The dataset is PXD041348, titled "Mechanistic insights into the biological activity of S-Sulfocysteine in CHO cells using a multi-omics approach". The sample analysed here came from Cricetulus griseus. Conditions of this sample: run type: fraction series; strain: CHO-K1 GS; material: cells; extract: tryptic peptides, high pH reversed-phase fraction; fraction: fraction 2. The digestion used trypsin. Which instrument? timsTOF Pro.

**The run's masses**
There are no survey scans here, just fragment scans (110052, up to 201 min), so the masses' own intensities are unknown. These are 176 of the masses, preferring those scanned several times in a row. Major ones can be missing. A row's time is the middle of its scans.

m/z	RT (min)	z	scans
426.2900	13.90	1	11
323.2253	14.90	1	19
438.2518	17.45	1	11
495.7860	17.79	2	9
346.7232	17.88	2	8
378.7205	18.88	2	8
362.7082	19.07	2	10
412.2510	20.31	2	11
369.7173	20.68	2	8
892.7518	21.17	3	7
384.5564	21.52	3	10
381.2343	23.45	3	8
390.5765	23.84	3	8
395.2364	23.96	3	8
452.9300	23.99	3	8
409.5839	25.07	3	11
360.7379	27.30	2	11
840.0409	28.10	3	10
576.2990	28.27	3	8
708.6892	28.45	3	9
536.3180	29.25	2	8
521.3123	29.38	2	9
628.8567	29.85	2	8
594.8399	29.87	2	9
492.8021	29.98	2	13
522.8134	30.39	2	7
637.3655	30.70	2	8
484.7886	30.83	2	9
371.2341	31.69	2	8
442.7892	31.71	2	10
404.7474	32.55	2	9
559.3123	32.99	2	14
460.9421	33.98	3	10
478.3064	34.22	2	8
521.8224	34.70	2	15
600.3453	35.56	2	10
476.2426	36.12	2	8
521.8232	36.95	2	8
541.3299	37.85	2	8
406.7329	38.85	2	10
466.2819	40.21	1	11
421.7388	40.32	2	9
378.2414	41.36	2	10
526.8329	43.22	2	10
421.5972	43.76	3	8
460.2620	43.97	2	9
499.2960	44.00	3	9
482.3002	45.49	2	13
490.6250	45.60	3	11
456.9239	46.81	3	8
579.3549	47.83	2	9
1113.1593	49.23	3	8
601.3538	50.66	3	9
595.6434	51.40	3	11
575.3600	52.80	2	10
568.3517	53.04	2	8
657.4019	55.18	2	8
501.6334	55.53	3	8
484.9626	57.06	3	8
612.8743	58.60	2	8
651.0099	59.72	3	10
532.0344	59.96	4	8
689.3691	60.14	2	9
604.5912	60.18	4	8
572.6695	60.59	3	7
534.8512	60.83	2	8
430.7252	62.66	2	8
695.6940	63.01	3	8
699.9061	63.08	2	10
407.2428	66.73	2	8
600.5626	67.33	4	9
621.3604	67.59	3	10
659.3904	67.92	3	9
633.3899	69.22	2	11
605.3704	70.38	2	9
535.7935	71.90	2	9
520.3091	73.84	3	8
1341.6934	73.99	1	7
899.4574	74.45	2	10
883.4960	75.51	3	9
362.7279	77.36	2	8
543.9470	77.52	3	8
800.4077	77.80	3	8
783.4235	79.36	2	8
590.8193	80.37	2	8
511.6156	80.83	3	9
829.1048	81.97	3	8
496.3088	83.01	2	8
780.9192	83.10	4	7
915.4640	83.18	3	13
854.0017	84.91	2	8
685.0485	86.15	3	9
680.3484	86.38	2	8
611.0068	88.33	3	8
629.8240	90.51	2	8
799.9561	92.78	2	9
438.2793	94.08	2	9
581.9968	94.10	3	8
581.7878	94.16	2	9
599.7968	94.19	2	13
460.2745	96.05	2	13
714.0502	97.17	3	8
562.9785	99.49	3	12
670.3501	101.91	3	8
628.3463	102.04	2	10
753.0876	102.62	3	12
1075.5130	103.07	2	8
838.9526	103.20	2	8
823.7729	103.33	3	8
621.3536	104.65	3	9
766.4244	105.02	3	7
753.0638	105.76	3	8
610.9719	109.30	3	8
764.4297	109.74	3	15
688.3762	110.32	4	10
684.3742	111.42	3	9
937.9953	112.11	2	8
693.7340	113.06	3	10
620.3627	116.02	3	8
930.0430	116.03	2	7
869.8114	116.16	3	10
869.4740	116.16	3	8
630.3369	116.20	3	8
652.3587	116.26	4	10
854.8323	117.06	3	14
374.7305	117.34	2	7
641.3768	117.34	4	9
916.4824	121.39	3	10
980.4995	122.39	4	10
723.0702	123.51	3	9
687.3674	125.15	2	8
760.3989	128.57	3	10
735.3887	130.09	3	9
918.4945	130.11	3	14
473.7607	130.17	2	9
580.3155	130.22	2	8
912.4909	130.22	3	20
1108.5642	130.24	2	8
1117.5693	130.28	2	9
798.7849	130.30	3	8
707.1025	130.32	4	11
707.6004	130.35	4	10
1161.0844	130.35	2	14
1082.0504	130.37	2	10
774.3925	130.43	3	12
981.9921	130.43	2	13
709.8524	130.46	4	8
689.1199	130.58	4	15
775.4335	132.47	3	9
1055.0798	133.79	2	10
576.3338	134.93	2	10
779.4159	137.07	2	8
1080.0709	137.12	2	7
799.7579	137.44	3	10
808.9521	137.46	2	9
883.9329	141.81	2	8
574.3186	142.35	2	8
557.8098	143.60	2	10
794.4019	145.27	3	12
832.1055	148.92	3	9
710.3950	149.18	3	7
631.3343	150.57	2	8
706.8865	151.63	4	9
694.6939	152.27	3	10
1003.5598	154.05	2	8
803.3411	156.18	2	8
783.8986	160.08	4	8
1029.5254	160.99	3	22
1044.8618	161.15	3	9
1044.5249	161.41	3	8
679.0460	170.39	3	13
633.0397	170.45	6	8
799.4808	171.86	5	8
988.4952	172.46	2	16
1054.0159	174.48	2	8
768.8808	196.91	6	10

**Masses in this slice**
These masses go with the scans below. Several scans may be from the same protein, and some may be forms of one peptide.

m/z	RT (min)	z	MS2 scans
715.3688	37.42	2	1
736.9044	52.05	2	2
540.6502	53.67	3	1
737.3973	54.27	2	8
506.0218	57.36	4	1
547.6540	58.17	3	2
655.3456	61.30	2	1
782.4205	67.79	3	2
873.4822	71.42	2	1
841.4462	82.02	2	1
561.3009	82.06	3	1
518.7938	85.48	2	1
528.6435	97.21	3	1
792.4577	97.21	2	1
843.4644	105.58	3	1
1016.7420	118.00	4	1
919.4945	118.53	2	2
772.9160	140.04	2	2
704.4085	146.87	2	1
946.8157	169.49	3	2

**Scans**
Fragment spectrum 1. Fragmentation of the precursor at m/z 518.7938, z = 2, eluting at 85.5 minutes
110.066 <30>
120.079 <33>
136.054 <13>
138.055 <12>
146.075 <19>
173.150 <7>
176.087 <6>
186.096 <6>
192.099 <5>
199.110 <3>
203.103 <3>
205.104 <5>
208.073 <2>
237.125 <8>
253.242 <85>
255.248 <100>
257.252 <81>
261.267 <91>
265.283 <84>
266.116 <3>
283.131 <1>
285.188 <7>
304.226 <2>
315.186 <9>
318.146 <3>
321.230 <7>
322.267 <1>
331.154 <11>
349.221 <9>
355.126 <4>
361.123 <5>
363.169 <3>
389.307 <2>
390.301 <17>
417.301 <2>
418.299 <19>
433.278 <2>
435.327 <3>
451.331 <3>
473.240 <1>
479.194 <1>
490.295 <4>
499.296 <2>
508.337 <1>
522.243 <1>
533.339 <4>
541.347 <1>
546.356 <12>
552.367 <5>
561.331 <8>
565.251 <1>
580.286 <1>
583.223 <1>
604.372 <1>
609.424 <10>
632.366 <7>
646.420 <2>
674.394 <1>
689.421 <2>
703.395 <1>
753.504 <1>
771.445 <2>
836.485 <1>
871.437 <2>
Candidates: no peptide assigned

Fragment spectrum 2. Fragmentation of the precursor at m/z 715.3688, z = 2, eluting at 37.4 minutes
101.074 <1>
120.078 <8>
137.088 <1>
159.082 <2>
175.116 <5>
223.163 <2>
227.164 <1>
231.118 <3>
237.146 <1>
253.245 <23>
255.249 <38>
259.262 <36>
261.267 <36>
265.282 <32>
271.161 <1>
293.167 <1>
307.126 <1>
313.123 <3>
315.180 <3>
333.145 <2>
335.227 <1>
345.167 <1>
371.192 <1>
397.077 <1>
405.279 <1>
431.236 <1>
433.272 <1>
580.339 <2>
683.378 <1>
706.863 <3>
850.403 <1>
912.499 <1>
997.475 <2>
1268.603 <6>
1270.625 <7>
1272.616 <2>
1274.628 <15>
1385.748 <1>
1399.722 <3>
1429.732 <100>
Candidates:
1. [TMTpro]-QFSSASSQQR (confidence 90%)
Source protein: E3 ubiquitin-protein ligase HECTD3 (I79_002967, G3GYR1)
Marked peaks: 1429.73 (p+), 120.08 (imm(F)), 175.12 (y1+), 706.86 (p-NH3++), 997.48 (y9+), 580.34 (b2+), 850.40 (y8+), 433.27 (b1+), 431.24 (y3+), 405.28 (a1+)

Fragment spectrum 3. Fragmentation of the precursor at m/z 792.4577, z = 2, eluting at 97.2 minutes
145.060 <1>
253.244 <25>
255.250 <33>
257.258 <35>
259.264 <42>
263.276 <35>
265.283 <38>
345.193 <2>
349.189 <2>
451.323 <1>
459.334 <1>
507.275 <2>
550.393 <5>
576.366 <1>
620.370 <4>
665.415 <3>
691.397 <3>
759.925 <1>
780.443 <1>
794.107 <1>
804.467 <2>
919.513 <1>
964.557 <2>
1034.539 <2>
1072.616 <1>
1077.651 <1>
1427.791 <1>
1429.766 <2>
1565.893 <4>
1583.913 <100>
Candidates:
1. [TMTpro]-SDIAIDDVK[TMTpro] (confidence 90%)
Source protein: MAM domain-containing protein 2 (Mamdc2, A0A9J7JCN3)
Marked peaks: 1583.91 (p+), 550.39 (y2+), 665.42 (y3+), 691.40 (b4+), 964.56 (y6+), 507.28 (b2+), 1034.54 (b7+), 804.47 (b5+), 919.51 (b6+), 780.44 (y4+), 451.32 (y1+), 1077.65 (y7+)

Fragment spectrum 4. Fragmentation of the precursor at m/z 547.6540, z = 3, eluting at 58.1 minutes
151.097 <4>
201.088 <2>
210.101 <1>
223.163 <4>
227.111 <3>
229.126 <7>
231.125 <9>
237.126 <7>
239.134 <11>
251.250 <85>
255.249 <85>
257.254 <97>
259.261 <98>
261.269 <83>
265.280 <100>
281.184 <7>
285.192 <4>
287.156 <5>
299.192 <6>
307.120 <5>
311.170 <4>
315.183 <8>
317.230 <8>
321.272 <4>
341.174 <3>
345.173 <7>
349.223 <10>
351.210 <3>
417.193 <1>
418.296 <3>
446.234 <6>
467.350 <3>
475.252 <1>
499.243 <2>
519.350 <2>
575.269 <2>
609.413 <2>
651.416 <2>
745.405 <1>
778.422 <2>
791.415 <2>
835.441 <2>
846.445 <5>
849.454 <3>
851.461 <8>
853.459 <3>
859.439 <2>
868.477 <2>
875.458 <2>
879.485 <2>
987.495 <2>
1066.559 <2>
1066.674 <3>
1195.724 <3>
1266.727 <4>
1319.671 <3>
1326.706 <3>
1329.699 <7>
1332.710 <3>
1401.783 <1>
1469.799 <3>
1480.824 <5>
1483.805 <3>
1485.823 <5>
Candidates:
1. [TMTpro]-ITDK[TMTpro]EAAER (confidence 90%)
Source protein: Regulation of nuclear pre-mRNA domain-containing protein (Rprd1b, G3GXY4)
Marked peaks: 446.23 (y4+), 1195.72 (b5+), 418.30 (b1+), 1066.67 (b4+), 519.35 (b2+), 575.27 (y5+)

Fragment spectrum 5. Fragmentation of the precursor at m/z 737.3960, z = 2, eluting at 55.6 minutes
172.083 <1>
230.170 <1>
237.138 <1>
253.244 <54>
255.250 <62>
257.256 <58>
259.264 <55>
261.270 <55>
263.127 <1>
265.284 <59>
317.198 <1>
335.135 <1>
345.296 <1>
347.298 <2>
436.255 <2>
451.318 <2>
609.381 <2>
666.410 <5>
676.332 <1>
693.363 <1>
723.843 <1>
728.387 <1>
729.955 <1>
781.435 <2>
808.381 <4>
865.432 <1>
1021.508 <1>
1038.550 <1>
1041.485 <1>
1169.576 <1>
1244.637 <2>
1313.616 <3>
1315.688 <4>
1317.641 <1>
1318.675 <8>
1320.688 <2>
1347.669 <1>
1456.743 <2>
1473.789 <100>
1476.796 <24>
Candidates:
1. [TMTpro]-MQEN[Deamidated]GTGK[TMTpro] (confidence 80%)
Source protein: Ribosomal L1 domain-containing protein 1 (Rsl1d1, G3GWL7), if the peptide is right
Marked peaks: 1473.79 (p+), 666.41 (y4+), 808.38 (b4+), 451.32 (y1+), 436.26 (b1+), 609.38 (y3+), 781.44 (y5+), 1038.55 (y7+), 728.39 (p-H2O++), 676.33 (b3-NH3+), 1021.51 (y7-NH3+), 693.36 (b3+)

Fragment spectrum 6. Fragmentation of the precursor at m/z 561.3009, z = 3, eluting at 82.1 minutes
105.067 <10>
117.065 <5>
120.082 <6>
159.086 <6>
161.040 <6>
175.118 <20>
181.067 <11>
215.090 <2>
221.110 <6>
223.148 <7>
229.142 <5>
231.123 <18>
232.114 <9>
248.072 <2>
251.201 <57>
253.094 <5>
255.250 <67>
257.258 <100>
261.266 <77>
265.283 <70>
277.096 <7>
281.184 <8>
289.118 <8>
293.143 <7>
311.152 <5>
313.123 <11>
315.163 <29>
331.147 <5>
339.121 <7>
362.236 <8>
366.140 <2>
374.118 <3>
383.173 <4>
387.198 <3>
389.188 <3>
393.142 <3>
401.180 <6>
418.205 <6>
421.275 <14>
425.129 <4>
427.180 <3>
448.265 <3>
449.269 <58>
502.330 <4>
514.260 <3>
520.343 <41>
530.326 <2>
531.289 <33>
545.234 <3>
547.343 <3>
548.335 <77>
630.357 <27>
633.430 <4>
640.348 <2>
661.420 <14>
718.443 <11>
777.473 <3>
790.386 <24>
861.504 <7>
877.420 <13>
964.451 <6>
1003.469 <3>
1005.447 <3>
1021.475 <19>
Candidates:
1. [TMTpro]-GSVIGSSC[Carbamidomethyl]VIQDR (confidence 99%)
Source protein: E3 ubiquitin-protein ligase HECTD3 (I79_002967, G3GYR1)
Marked peaks: 548.34 (b3+), 449.27 (b2+), 520.34 (a3+), 531.29 (y4+), 630.36 (y5+), 790.39 (y6+), 175.12 (y1+), 1021.48 (y9+), 661.42 (b4+), 421.28 (a2+), 877.42 (y7+), 718.44 (b5+), 362.24 (b1+), 401.18 (y3-NH3+), 418.21 (y3+), 964.45 (y8+), 633.43 (a4+), 514.26 (y4-NH3+), 1003.47 (y9-H2O+), 530.33 (b3-H2O+)

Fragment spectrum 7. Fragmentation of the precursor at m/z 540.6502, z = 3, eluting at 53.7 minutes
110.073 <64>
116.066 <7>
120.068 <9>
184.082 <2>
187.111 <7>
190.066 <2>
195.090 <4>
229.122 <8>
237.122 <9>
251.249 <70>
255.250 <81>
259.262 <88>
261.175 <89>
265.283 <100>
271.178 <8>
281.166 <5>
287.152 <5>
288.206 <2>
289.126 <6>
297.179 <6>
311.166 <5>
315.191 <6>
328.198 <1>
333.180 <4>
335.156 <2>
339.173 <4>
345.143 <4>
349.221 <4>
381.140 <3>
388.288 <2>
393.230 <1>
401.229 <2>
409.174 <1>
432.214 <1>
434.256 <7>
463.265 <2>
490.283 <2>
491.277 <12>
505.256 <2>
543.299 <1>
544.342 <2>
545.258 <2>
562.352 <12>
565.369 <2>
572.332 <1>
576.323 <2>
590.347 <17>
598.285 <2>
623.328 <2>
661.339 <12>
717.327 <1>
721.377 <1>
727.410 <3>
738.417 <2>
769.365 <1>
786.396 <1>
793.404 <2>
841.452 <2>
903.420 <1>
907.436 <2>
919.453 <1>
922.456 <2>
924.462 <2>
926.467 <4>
Candidates:
1. [TMTpro]-EGVHGGTLNK[TMTpro] (confidence 98%)
Source protein: Profilin (I79_020488, G3IA72)
Marked peaks: 110.07 (imm(H)), 590.35 (b3+), 562.35 (a3+), 491.28 (b2+), 434.26 (b1+), 727.41 (b4+), 841.45 (b6+), 565.37 (y2+), 572.33 (b3-H2O+)

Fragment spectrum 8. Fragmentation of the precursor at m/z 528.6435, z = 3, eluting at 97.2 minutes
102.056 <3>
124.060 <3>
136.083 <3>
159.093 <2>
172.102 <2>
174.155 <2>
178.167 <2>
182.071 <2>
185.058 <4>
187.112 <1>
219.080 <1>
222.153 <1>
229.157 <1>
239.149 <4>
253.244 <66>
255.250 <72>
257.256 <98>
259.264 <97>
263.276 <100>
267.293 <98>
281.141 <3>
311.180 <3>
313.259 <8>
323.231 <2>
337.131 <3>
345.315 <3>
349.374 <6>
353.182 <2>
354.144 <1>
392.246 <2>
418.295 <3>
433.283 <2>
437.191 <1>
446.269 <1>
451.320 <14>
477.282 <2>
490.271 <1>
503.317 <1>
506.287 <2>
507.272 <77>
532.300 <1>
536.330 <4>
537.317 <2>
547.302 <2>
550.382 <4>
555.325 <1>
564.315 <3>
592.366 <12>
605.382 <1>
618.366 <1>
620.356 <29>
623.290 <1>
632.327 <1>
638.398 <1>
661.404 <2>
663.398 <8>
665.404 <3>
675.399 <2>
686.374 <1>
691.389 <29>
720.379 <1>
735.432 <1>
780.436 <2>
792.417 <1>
The same neutral mass as scan 3, in a different charge state and at about the same time. The peaks in common include scan 3's b2+, b4+, y1+, y2+, y3+ and y4+.
Candidates:
1. [TMTpro]-SDIAIDDVK[TMTpro] (confidence 99%)
Source protein: MAM domain-containing protein 2 (Mamdc2, A0A9J7JCN3)
Marked peaks: 507.27 (b2+), 691.39 (b4+), 620.36 (b3+), 451.32 (y1+), 592.37 (a3+), 663.40 (a4+), 550.38 (y2+), 665.40 (y3+), 780.44 (y4+), 392.25 (b1+)

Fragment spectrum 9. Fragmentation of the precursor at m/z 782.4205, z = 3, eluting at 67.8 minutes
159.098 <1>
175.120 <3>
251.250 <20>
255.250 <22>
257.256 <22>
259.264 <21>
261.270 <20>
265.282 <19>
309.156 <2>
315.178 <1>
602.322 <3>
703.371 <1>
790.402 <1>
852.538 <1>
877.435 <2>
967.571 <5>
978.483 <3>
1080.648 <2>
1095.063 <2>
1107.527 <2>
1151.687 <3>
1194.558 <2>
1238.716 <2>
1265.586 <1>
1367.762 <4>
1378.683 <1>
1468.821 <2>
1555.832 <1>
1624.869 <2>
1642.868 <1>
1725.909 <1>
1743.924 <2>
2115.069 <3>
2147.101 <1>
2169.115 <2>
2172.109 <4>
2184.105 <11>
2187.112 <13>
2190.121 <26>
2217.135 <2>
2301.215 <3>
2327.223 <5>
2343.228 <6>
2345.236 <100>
Candidates:
1. [TMTpro]-K[TMTpro]DDLASETSSTPGTATR (confidence 90%)
Source protein: Ribosomal L1 domain-containing protein 1 (Rsl1d1, G3GWL7)
Marked peaks: 2345.24 (p+), 967.57 (b3+), 1367.76 (b7+), 175.12 (y1+), 1151.69 (b5+), 602.32 (y6+), 978.48 (y10+), 1468.82 (b8+), 1743.92 (b11+), 1194.56 (y12+), 1080.65 (b4+), 1107.53 (y11+), 1238.72 (b6+), 1624.87 (b10-H2O+), 877.44 (y9+), 1555.83 (b9+), 790.40 (y8+), 1725.91 (b11-H2O+), 1642.87 (b10+), 1378.68 (y14+), 1265.59 (y13+), 852.54 (b2+), 703.37 (y7+)

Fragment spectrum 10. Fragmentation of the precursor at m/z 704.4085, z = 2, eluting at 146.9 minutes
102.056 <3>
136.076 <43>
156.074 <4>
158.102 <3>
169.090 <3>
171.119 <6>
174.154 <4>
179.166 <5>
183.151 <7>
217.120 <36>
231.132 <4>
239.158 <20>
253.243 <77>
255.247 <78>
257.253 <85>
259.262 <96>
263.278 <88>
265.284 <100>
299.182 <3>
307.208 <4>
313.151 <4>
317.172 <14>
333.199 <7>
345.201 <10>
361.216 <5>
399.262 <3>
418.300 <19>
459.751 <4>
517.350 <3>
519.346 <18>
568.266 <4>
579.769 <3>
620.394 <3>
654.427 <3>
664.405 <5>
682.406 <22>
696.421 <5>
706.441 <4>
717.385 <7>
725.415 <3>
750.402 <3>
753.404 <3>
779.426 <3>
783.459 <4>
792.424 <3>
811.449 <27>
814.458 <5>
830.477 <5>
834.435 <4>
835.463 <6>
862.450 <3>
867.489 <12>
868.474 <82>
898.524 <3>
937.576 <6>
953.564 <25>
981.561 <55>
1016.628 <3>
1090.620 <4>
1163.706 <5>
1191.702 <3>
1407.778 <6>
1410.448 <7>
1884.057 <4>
Candidates:
1. [TMTpro]-ITYEGLPLPT (confidence 99%)
Source protein: Bis(monoacylglycero)phosphate synthase CLN5 (Cln5, A0A8C2L8A2)
Marked peaks: 868.47 (b5+), 981.56 (b6+), 136.08 (imm(Y)), 217.12 (y2+), 811.45 (b4+), 953.56 (a6+), 682.41 (b3+), 418.30 (b1+), 519.35 (b2+), 664.41 (b3-H2O+), 1163.71 (a8+), 783.46 (a4+), 654.43 (a3+), 1191.70 (b8+), 102.06 (y1-H2O+)

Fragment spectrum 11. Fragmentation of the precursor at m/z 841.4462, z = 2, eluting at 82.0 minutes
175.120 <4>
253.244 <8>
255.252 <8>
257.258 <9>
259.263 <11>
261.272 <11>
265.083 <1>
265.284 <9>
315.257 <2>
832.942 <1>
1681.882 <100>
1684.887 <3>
Candidates:
1. [TMTpro]-GSVIGSSC[Carbamidomethyl]VIQDR (confidence 60%)
Source protein: E3 ubiquitin-protein ligase HECTD3 (I79_002967, G3GYR1), if the peptide is right
Marked peaks: 1681.88 (p+), 175.12 (y1+), 832.94 (p-NH3++)

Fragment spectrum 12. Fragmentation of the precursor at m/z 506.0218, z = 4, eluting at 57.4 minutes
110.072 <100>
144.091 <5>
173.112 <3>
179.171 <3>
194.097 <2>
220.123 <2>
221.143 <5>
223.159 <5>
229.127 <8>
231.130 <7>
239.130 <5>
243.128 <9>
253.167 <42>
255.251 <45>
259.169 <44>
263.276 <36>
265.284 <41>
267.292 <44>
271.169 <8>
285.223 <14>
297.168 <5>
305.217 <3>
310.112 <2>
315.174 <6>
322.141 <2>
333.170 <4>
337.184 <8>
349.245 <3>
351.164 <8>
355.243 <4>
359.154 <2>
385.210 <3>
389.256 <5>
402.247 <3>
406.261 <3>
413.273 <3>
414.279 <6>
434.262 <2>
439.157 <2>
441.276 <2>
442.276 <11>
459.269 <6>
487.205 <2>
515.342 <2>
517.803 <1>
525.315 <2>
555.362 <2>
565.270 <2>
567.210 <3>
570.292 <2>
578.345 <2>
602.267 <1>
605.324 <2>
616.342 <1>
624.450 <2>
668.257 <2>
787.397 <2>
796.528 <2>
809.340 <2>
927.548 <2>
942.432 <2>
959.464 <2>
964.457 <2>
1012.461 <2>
Candidates:
1. [TMTpro]-HLLGAEHGDEAQGGGLR (confidence 90%)
Source protein: Glutamate receptor (H671_5g15063, A0A061I528)
Marked peaks: 110.07 (imm(H)), 442.28 (b1+), 414.28 (a1+), 459.27 (y5+), 305.22 (tag ion), 402.25 (y4+), 439.16 (int(EHGD)), 555.36 (b2+), 959.46 (y10+), 787.40 (y8+), 942.43 (y10-NH3+), 570.29 (y6-NH3+)

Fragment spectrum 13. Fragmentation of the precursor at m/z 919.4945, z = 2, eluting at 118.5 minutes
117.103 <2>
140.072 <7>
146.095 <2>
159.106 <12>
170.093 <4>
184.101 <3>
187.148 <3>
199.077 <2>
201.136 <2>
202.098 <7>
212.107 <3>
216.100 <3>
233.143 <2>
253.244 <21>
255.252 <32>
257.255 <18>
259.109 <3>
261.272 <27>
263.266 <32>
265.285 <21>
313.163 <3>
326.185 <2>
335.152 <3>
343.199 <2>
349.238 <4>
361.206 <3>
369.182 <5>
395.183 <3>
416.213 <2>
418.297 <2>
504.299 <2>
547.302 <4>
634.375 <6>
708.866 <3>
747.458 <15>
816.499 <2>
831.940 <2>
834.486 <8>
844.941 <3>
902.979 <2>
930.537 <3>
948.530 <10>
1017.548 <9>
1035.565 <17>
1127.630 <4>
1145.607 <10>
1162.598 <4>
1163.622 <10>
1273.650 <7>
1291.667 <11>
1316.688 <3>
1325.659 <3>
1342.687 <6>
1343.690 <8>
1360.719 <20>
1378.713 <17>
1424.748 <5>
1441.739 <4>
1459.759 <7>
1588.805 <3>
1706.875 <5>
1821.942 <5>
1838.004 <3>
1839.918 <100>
Candidates:
1. [TMTpro]-LSELSNSQQSVQTL (confidence 99%)
Source protein: Regulation of nuclear pre-mRNA domain-containing protein (Rprd1b, G3GXY4)
Marked peaks: 1360.72 (b10-H2O+), 1035.57 (b7+), 1378.71 (b10+), 747.46 (b4+), 1291.67 (b9+), 948.53 (b6+), 1145.61 (b8-H2O+), 1163.62 (b8+), 1017.55 (b7-H2O+), 834.49 (b5+), 1273.65 (b9-H2O+), 1459.76 (b11-H2O+), 634.38 (b3+), 1706.88 (b13+), 547.30 (y5+), 930.54 (b6-H2O+), 361.21 (y3+), 1588.81 (b12-NH3+), 418.30 (b1+), 416.21 (int(SVQT)), 343.20 (y3-H2O+)

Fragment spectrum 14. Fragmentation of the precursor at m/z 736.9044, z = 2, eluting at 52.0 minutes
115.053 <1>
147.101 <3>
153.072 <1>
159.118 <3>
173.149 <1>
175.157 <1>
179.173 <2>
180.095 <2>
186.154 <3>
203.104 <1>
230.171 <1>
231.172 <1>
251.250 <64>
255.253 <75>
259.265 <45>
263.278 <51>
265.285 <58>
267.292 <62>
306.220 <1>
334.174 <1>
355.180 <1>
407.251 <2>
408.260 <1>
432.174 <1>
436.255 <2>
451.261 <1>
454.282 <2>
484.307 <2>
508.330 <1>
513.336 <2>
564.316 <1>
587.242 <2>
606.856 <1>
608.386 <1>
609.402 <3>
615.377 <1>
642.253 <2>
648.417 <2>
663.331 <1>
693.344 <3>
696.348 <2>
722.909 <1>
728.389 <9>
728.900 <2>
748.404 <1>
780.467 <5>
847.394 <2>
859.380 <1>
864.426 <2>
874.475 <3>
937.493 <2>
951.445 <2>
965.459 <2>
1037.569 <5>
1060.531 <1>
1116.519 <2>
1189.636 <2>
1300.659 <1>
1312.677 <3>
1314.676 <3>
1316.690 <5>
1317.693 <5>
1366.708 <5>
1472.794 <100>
Candidates:
1. [TMTpro]-MQENGTGK[TMTpro] (confidence 90%)
Source protein: Ribosomal L1 domain-containing protein 1 (Rsl1d1, G3GWL7)
Marked peaks: 728.39 (p-NH3++), 1037.57 (y7+), 780.47 (y5+), 693.34 (b3+), 436.26 (b1+), 864.43 (b5+), 965.46 (b6+), 847.39 (b5-NH3+), 408.26 (a1+), 564.32 (b2+)

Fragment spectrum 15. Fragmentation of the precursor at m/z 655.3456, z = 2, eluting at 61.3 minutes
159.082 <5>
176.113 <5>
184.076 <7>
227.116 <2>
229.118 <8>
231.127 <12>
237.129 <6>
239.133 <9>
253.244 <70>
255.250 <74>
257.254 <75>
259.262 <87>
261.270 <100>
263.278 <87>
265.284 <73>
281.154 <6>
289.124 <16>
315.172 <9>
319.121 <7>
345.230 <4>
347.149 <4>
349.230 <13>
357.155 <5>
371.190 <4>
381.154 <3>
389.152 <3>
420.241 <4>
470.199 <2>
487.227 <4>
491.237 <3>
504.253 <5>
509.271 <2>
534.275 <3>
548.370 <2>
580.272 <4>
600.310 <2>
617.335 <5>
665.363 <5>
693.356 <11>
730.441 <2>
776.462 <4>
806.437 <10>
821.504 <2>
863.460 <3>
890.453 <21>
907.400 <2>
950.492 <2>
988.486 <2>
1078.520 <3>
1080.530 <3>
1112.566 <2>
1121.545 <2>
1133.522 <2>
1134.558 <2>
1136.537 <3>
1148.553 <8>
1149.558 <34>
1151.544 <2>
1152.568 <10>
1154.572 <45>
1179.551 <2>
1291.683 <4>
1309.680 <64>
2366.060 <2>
Candidates:
1. [TMTpro]-DC[Carbamidomethyl]LIGSGQR (confidence 90%)
Source protein: E3 ubiquitin-protein ligase HECTD3 (I79_002967, G3GYR1)
Marked peaks: 1309.68 (p+), 890.45 (y8+), 693.36 (b3+), 806.44 (b4+), 617.34 (y6+), 665.36 (a3+), 504.25 (y5+), 580.27 (b2+), 487.23 (y5-NH3+), 420.24 (b1+), 863.46 (b5+), 950.49 (b6+), 600.31 (y6-NH3+)

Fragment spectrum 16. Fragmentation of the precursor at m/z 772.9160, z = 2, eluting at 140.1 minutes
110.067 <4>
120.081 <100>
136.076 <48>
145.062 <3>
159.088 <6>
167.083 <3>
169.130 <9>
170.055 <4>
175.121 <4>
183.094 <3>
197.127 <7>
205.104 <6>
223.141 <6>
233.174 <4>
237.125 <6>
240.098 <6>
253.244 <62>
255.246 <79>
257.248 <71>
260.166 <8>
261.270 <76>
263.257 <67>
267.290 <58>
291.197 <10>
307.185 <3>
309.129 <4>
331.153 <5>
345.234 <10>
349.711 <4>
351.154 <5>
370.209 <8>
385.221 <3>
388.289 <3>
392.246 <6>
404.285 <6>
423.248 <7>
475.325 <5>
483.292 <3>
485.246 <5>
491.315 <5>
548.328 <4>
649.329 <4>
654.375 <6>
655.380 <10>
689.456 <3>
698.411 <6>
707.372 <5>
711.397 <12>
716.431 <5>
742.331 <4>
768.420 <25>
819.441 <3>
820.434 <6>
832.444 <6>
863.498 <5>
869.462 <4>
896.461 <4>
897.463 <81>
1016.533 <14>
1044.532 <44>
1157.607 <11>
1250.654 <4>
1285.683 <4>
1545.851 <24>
Candidates:
1. [TMTpro]-SVYGGEFIQQL (confidence 99%)
Source protein: Regulation of nuclear pre-mRNA domain-containing protein (Rprd1b, G3GXY4)
Marked peaks: 120.08 (imm(F)), 897.46 (b6+), 136.08 (imm(Y)), 1044.53 (b7+), 768.42 (b5+), 1016.53 (a7+), 711.40 (b4+), 1157.61 (b8+), 370.21 (y3-H2O+), 392.25 (b1+), 654.38 (b3+), 491.32 (b2+), 1285.68 (b9+), 869.46 (a6+), 483.29 (y4-H2O+)

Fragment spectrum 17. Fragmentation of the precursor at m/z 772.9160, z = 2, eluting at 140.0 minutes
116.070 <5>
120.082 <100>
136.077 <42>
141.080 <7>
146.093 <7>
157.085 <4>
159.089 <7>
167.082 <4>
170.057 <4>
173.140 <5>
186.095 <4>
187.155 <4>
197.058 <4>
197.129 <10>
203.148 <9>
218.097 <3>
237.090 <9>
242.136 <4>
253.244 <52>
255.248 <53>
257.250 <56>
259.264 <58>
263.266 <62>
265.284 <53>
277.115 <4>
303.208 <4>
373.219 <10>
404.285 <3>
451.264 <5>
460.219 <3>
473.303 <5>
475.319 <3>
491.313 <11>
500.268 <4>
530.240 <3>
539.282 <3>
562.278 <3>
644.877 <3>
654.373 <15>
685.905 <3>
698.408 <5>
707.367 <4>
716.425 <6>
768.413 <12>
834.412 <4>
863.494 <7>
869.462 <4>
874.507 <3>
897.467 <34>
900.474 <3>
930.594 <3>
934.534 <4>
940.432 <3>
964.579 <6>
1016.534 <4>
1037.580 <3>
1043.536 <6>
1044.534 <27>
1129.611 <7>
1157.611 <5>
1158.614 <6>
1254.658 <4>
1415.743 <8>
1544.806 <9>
Same precursor as scan 16 and at about the same time. Shared peaks include scan 16's b2+, b3+, b5+, b6+, b7+ and b8+.
Candidates:
1. [TMTpro]-SVYGGEFIQQL (confidence 95%)
Source protein: Regulation of nuclear pre-mRNA domain-containing protein (Rprd1b, G3GXY4)
Marked peaks: 120.08 (imm(F)), 136.08 (imm(Y)), 897.47 (b6+), 1044.53 (b7+), 654.37 (b3+), 768.41 (b5+), 491.31 (b2+), 1129.61 (a8+), 1158.61 (b8+ 13C), 473.30 (b2-H2O+), 1157.61 (b8+), 869.46 (a6+), 1016.53 (a7+)

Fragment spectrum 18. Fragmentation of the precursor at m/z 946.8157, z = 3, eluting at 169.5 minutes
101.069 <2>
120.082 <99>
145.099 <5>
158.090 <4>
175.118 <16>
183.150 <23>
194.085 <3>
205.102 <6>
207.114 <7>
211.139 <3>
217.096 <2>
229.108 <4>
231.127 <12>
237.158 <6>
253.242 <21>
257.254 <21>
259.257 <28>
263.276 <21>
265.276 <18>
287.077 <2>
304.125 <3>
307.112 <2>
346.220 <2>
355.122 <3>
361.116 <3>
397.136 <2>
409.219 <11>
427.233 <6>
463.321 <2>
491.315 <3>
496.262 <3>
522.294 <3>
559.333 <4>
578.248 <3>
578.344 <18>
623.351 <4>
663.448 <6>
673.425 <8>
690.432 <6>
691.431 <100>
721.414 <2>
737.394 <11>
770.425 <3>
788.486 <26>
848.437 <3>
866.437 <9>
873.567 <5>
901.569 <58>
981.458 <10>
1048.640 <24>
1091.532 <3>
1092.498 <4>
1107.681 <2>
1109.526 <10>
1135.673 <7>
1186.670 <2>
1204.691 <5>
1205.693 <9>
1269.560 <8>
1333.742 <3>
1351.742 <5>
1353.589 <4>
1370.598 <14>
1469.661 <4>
Candidates:
1. [TMTpro]-SVSLPIFSSFVTC[Carbamidomethyl]QDENTLSFR (confidence 99%)
Source protein: Ribosomal L1 domain-containing protein 1 (Rsl1d1, G3GWL7)
Marked peaks: 691.43 (b4+), 120.08 (imm(F)), 901.57 (b6+), 788.49 (b5+), 1048.64 (b7+), 578.34 (b3+), 175.12 (y1+), 1370.60 (y11+), 737.39 (y6+), 409.22 (y3+), 981.46 (y8+), 1109.53 (y9+), 866.44 (y7+), 1269.56 (y10+), 673.43 (b4-H2O+), 1135.67 (b8+), 1351.74 (b10-H2O+), 1204.69 (b9-H2O+), 873.57 (a6+), 1092.50 (y9-NH3+), 1353.59 (y11-NH3+), 623.35 (y5+), 158.09 (y1-NH3+), 1469.66 (y12+), 491.32 (b2+), 522.29 (y4+), 848.44 (y7-H2O+), 1091.53 (y9-H2O+), 463.32 (a2+)

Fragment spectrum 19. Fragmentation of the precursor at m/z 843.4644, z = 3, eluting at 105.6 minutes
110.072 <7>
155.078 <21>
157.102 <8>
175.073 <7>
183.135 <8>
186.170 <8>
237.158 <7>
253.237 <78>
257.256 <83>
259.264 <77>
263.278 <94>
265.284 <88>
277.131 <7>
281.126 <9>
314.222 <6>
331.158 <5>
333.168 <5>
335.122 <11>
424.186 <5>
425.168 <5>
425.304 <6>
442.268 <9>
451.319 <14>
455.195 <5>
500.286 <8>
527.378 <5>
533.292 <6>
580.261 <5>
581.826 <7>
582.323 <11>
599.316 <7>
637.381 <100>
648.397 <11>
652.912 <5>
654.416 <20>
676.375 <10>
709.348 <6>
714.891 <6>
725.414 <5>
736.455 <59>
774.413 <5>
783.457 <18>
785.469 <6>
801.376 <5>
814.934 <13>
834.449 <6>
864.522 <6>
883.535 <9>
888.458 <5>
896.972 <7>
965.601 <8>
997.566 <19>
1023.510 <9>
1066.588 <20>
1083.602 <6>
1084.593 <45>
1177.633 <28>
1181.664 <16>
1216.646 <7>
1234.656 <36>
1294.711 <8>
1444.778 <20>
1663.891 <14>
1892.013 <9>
Candidates:
1. [TMTpro]-HLVEVDSPIGPDTQVGEK[TMTpro] (confidence 99%)
Source protein: E3 ubiquitin-protein ligase HECTD3 (I79_002967, G3GYR1)
Marked peaks: 637.38 (y3+), 736.46 (y4+), 1084.59 (b7+), 1234.66 (y9+), 1177.63 (y8+), 1444.78 (y11+), 654.42 (b3+), 1066.59 (b7-H2O+), 997.57 (b6+), 783.46 (b4+), 1181.66 (b8+), 451.32 (y1+), 814.93 (y13-H2O++), 582.32 (b8-H2O++), 676.38 (b10++), 442.27 (b1+), 1892.01 (b15+), 1294.71 (b9+), 110.07 (imm(H)), 896.97 (b14++), 1216.65 (y9-H2O+), 864.52 (y5+), 888.46 (b14-NH3++)

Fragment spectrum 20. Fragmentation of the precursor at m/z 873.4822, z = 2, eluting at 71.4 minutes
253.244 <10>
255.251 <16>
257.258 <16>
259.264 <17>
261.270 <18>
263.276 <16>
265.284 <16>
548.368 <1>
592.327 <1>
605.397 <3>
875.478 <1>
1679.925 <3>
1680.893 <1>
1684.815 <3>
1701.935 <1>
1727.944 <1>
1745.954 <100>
Candidates:
1. [TMTpro]-GETPTSYTGPK[TMTpro] (confidence 90%)
Source protein: MAM domain-containing protein 2 (Mamdc2, A0A9J7JCN3)
Marked peaks: 1745.95 (p+), 605.40 (y3+), 592.33 (b3+), 548.37 (y2+)

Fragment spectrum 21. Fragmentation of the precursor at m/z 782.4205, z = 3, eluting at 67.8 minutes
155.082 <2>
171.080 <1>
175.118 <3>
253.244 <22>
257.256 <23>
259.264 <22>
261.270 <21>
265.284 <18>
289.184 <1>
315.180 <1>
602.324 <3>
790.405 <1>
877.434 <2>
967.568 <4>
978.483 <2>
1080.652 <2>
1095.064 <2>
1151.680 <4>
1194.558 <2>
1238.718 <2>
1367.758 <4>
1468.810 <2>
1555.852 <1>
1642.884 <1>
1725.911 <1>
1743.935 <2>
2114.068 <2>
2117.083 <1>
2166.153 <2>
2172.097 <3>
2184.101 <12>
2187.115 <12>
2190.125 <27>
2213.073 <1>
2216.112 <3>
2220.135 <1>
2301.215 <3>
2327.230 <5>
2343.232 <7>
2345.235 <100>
Same precursor as scan 9 and at about the same time. Recurring here: scan 9's b10+, b11+, y1+, y6+, y8+, y9+, y10+ and y12+.
Candidates:
1. [TMTpro]-K[TMTpro]DDLASETSSTPGTATR (confidence 90%)
Source protein: Ribosomal L1 domain-containing protein 1 (Rsl1d1, G3GWL7)
Marked peaks: 2345.24 (p+), 1367.76 (b7+), 1151.68 (b5+), 967.57 (b3+), 602.32 (y6+), 175.12 (y1+), 978.48 (y10+), 877.43 (y9+), 1743.94 (b11+), 1080.65 (b4+), 1238.72 (b6+), 1194.56 (y12+), 1468.81 (b8+), 790.41 (y8+), 1642.88 (b10+), 1725.91 (b11-H2O+), 1555.85 (b9+)

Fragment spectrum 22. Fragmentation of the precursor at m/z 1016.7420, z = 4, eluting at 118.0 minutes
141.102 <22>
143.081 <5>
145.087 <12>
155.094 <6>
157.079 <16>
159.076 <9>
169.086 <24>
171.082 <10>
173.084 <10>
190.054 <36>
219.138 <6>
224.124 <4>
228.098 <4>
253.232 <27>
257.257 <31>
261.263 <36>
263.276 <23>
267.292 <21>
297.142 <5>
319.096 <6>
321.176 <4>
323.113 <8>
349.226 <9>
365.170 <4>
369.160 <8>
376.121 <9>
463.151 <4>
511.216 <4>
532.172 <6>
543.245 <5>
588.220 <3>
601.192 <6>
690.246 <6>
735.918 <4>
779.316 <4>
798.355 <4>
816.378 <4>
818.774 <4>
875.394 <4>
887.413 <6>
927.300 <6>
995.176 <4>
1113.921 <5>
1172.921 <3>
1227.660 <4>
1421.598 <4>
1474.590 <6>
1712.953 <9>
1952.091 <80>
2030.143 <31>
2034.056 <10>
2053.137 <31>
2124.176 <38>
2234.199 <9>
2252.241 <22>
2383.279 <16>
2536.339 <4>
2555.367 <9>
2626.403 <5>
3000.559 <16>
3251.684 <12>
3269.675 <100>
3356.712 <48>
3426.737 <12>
Candidates:
1. [Acetyl]-M[Oxidation]EGSSSASPATSADTATAMQATPAALEHLDQEQIK[TMTpro]R (confidence 90%)
Source protein: Ribosomal L1 domain-containing protein 1 (Rsl1d1, G3GWL7)
Marked peaks: 3269.68 (y28+), 1952.09 (y14+), 3356.71 (y29+), 2124.18 (y16+), 190.05 (b1+), 2053.14 (y15+), 2252.24 (y17+), 2383.28 (y18+), 3000.56 (y25+), 3251.68 (y28-H2O+), 1712.95 (y11+), 2234.20 (y17-H2O+), 2555.37 (y20+), 159.08 (int(SA)), 376.12 (b3+), 532.17 (b5-H2O+), 690.25 (b7-H2O+), 319.10 (b2+), 2626.40 (y21+), 143.08 (int(AA)), 543.25 (int(PATSAD)), 735.92 (y9++), 1227.66 (y19++), 463.15 (b4+), 818.77 (y19+++)

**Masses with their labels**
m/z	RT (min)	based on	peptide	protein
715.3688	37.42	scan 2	[TMTpro]-QFSSASSQQR	E3 ubiquitin-protein ligase HECTD3 (G3GYR1)
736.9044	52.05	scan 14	[TMTpro]-MQENGTGK[TMTpro]	Rsl1d1
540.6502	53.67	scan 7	[TMTpro]-EGVHGGTLNK[TMTpro]	Profilin (G3IA72)
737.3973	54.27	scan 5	[TMTpro]-MQEN[Deamidated]GTGK[TMTpro] (uncertain)	Rsl1d1, if the peptide is right
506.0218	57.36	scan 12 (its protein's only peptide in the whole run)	[TMTpro]-HLLGAEHGDEAQGGGLR	Glutamate receptor (A0A061I528) (rests on one peptide)
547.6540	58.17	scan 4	[TMTpro]-ITDK[TMTpro]EAAER	Rprd1b
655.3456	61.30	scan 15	[TMTpro]-DC[Carbamidomethyl]LIGSGQR	E3 ubiquitin-protein ligase HECTD3 (G3GYR1)
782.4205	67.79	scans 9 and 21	[TMTpro]-K[TMTpro]DDLASETSSTPGTATR	Rsl1d1
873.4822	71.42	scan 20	[TMTpro]-GETPTSYTGPK[TMTpro]	Mamdc2
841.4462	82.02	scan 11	[TMTpro]-GSVIGSSC[Carbamidomethyl]VIQDR (uncertain)	E3 ubiquitin-protein ligase HECTD3 (G3GYR1), if the peptide is right
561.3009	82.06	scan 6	[TMTpro]-GSVIGSSC[Carbamidomethyl]VIQDR	E3 ubiquitin-protein ligase HECTD3 (G3GYR1)
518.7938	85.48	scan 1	no label	-
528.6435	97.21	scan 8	[TMTpro]-SDIAIDDVK[TMTpro]	Mamdc2
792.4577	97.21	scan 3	[TMTpro]-SDIAIDDVK[TMTpro]	Mamdc2
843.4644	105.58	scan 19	[TMTpro]-HLVEVDSPIGPDTQVGEK[TMTpro]	E3 ubiquitin-protein ligase HECTD3 (G3GYR1)
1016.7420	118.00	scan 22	[Acetyl]-M[Oxidation]EGSSSASPATSADTATAMQATPAALEHLDQEQIK[TMTpro]R	Rsl1d1
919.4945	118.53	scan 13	[TMTpro]-LSELSNSQQSVQTL	Rprd1b
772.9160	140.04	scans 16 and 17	[TMTpro]-SVYGGEFIQQL	Rprd1b
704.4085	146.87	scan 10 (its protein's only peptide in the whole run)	[TMTpro]-ITYEGLPLPT	Cln5 (rests on one peptide)
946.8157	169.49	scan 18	[TMTpro]-SVSLPIFSSFVTC[Carbamidomethyl]QDENTLSFR	Rsl1d1

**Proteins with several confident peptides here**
- Scans 2, 6, 15 and 19: 4 peptides of E3 ubiquitin-protein ligase HECTD3 (I79_002967, G3GYR1). These scans cover residues 984-993, 1098-1115, 1120-1132 and 1171-1179 of its 1200 residues. Scan 11 may belong here too.
- Scans 3, 8 and 20: 2 peptides of MAM domain-containing protein 2 (Mamdc2, A0A9J7JCN3). These scans cover residues 533-543 and 650-658 of its 686 residues.
- Scans 4, 13, 16 and 17: 3 peptides of Regulation of nuclear pre-mRNA domain-containing protein (Rprd1b, G3GXY4). These scans cover residues 13-26, 115-125 and 217-225 of its 326 residues.
- Scans 9, 14, 18, 21 and 22: 4 peptides of Ribosomal L1 domain-containing protein 1 (Rsl1d1, G3GWL7). These scans cover residues 1-36, 254-275, 306-322 and 362-369 of its 442 residues. Scan 5 may belong here too.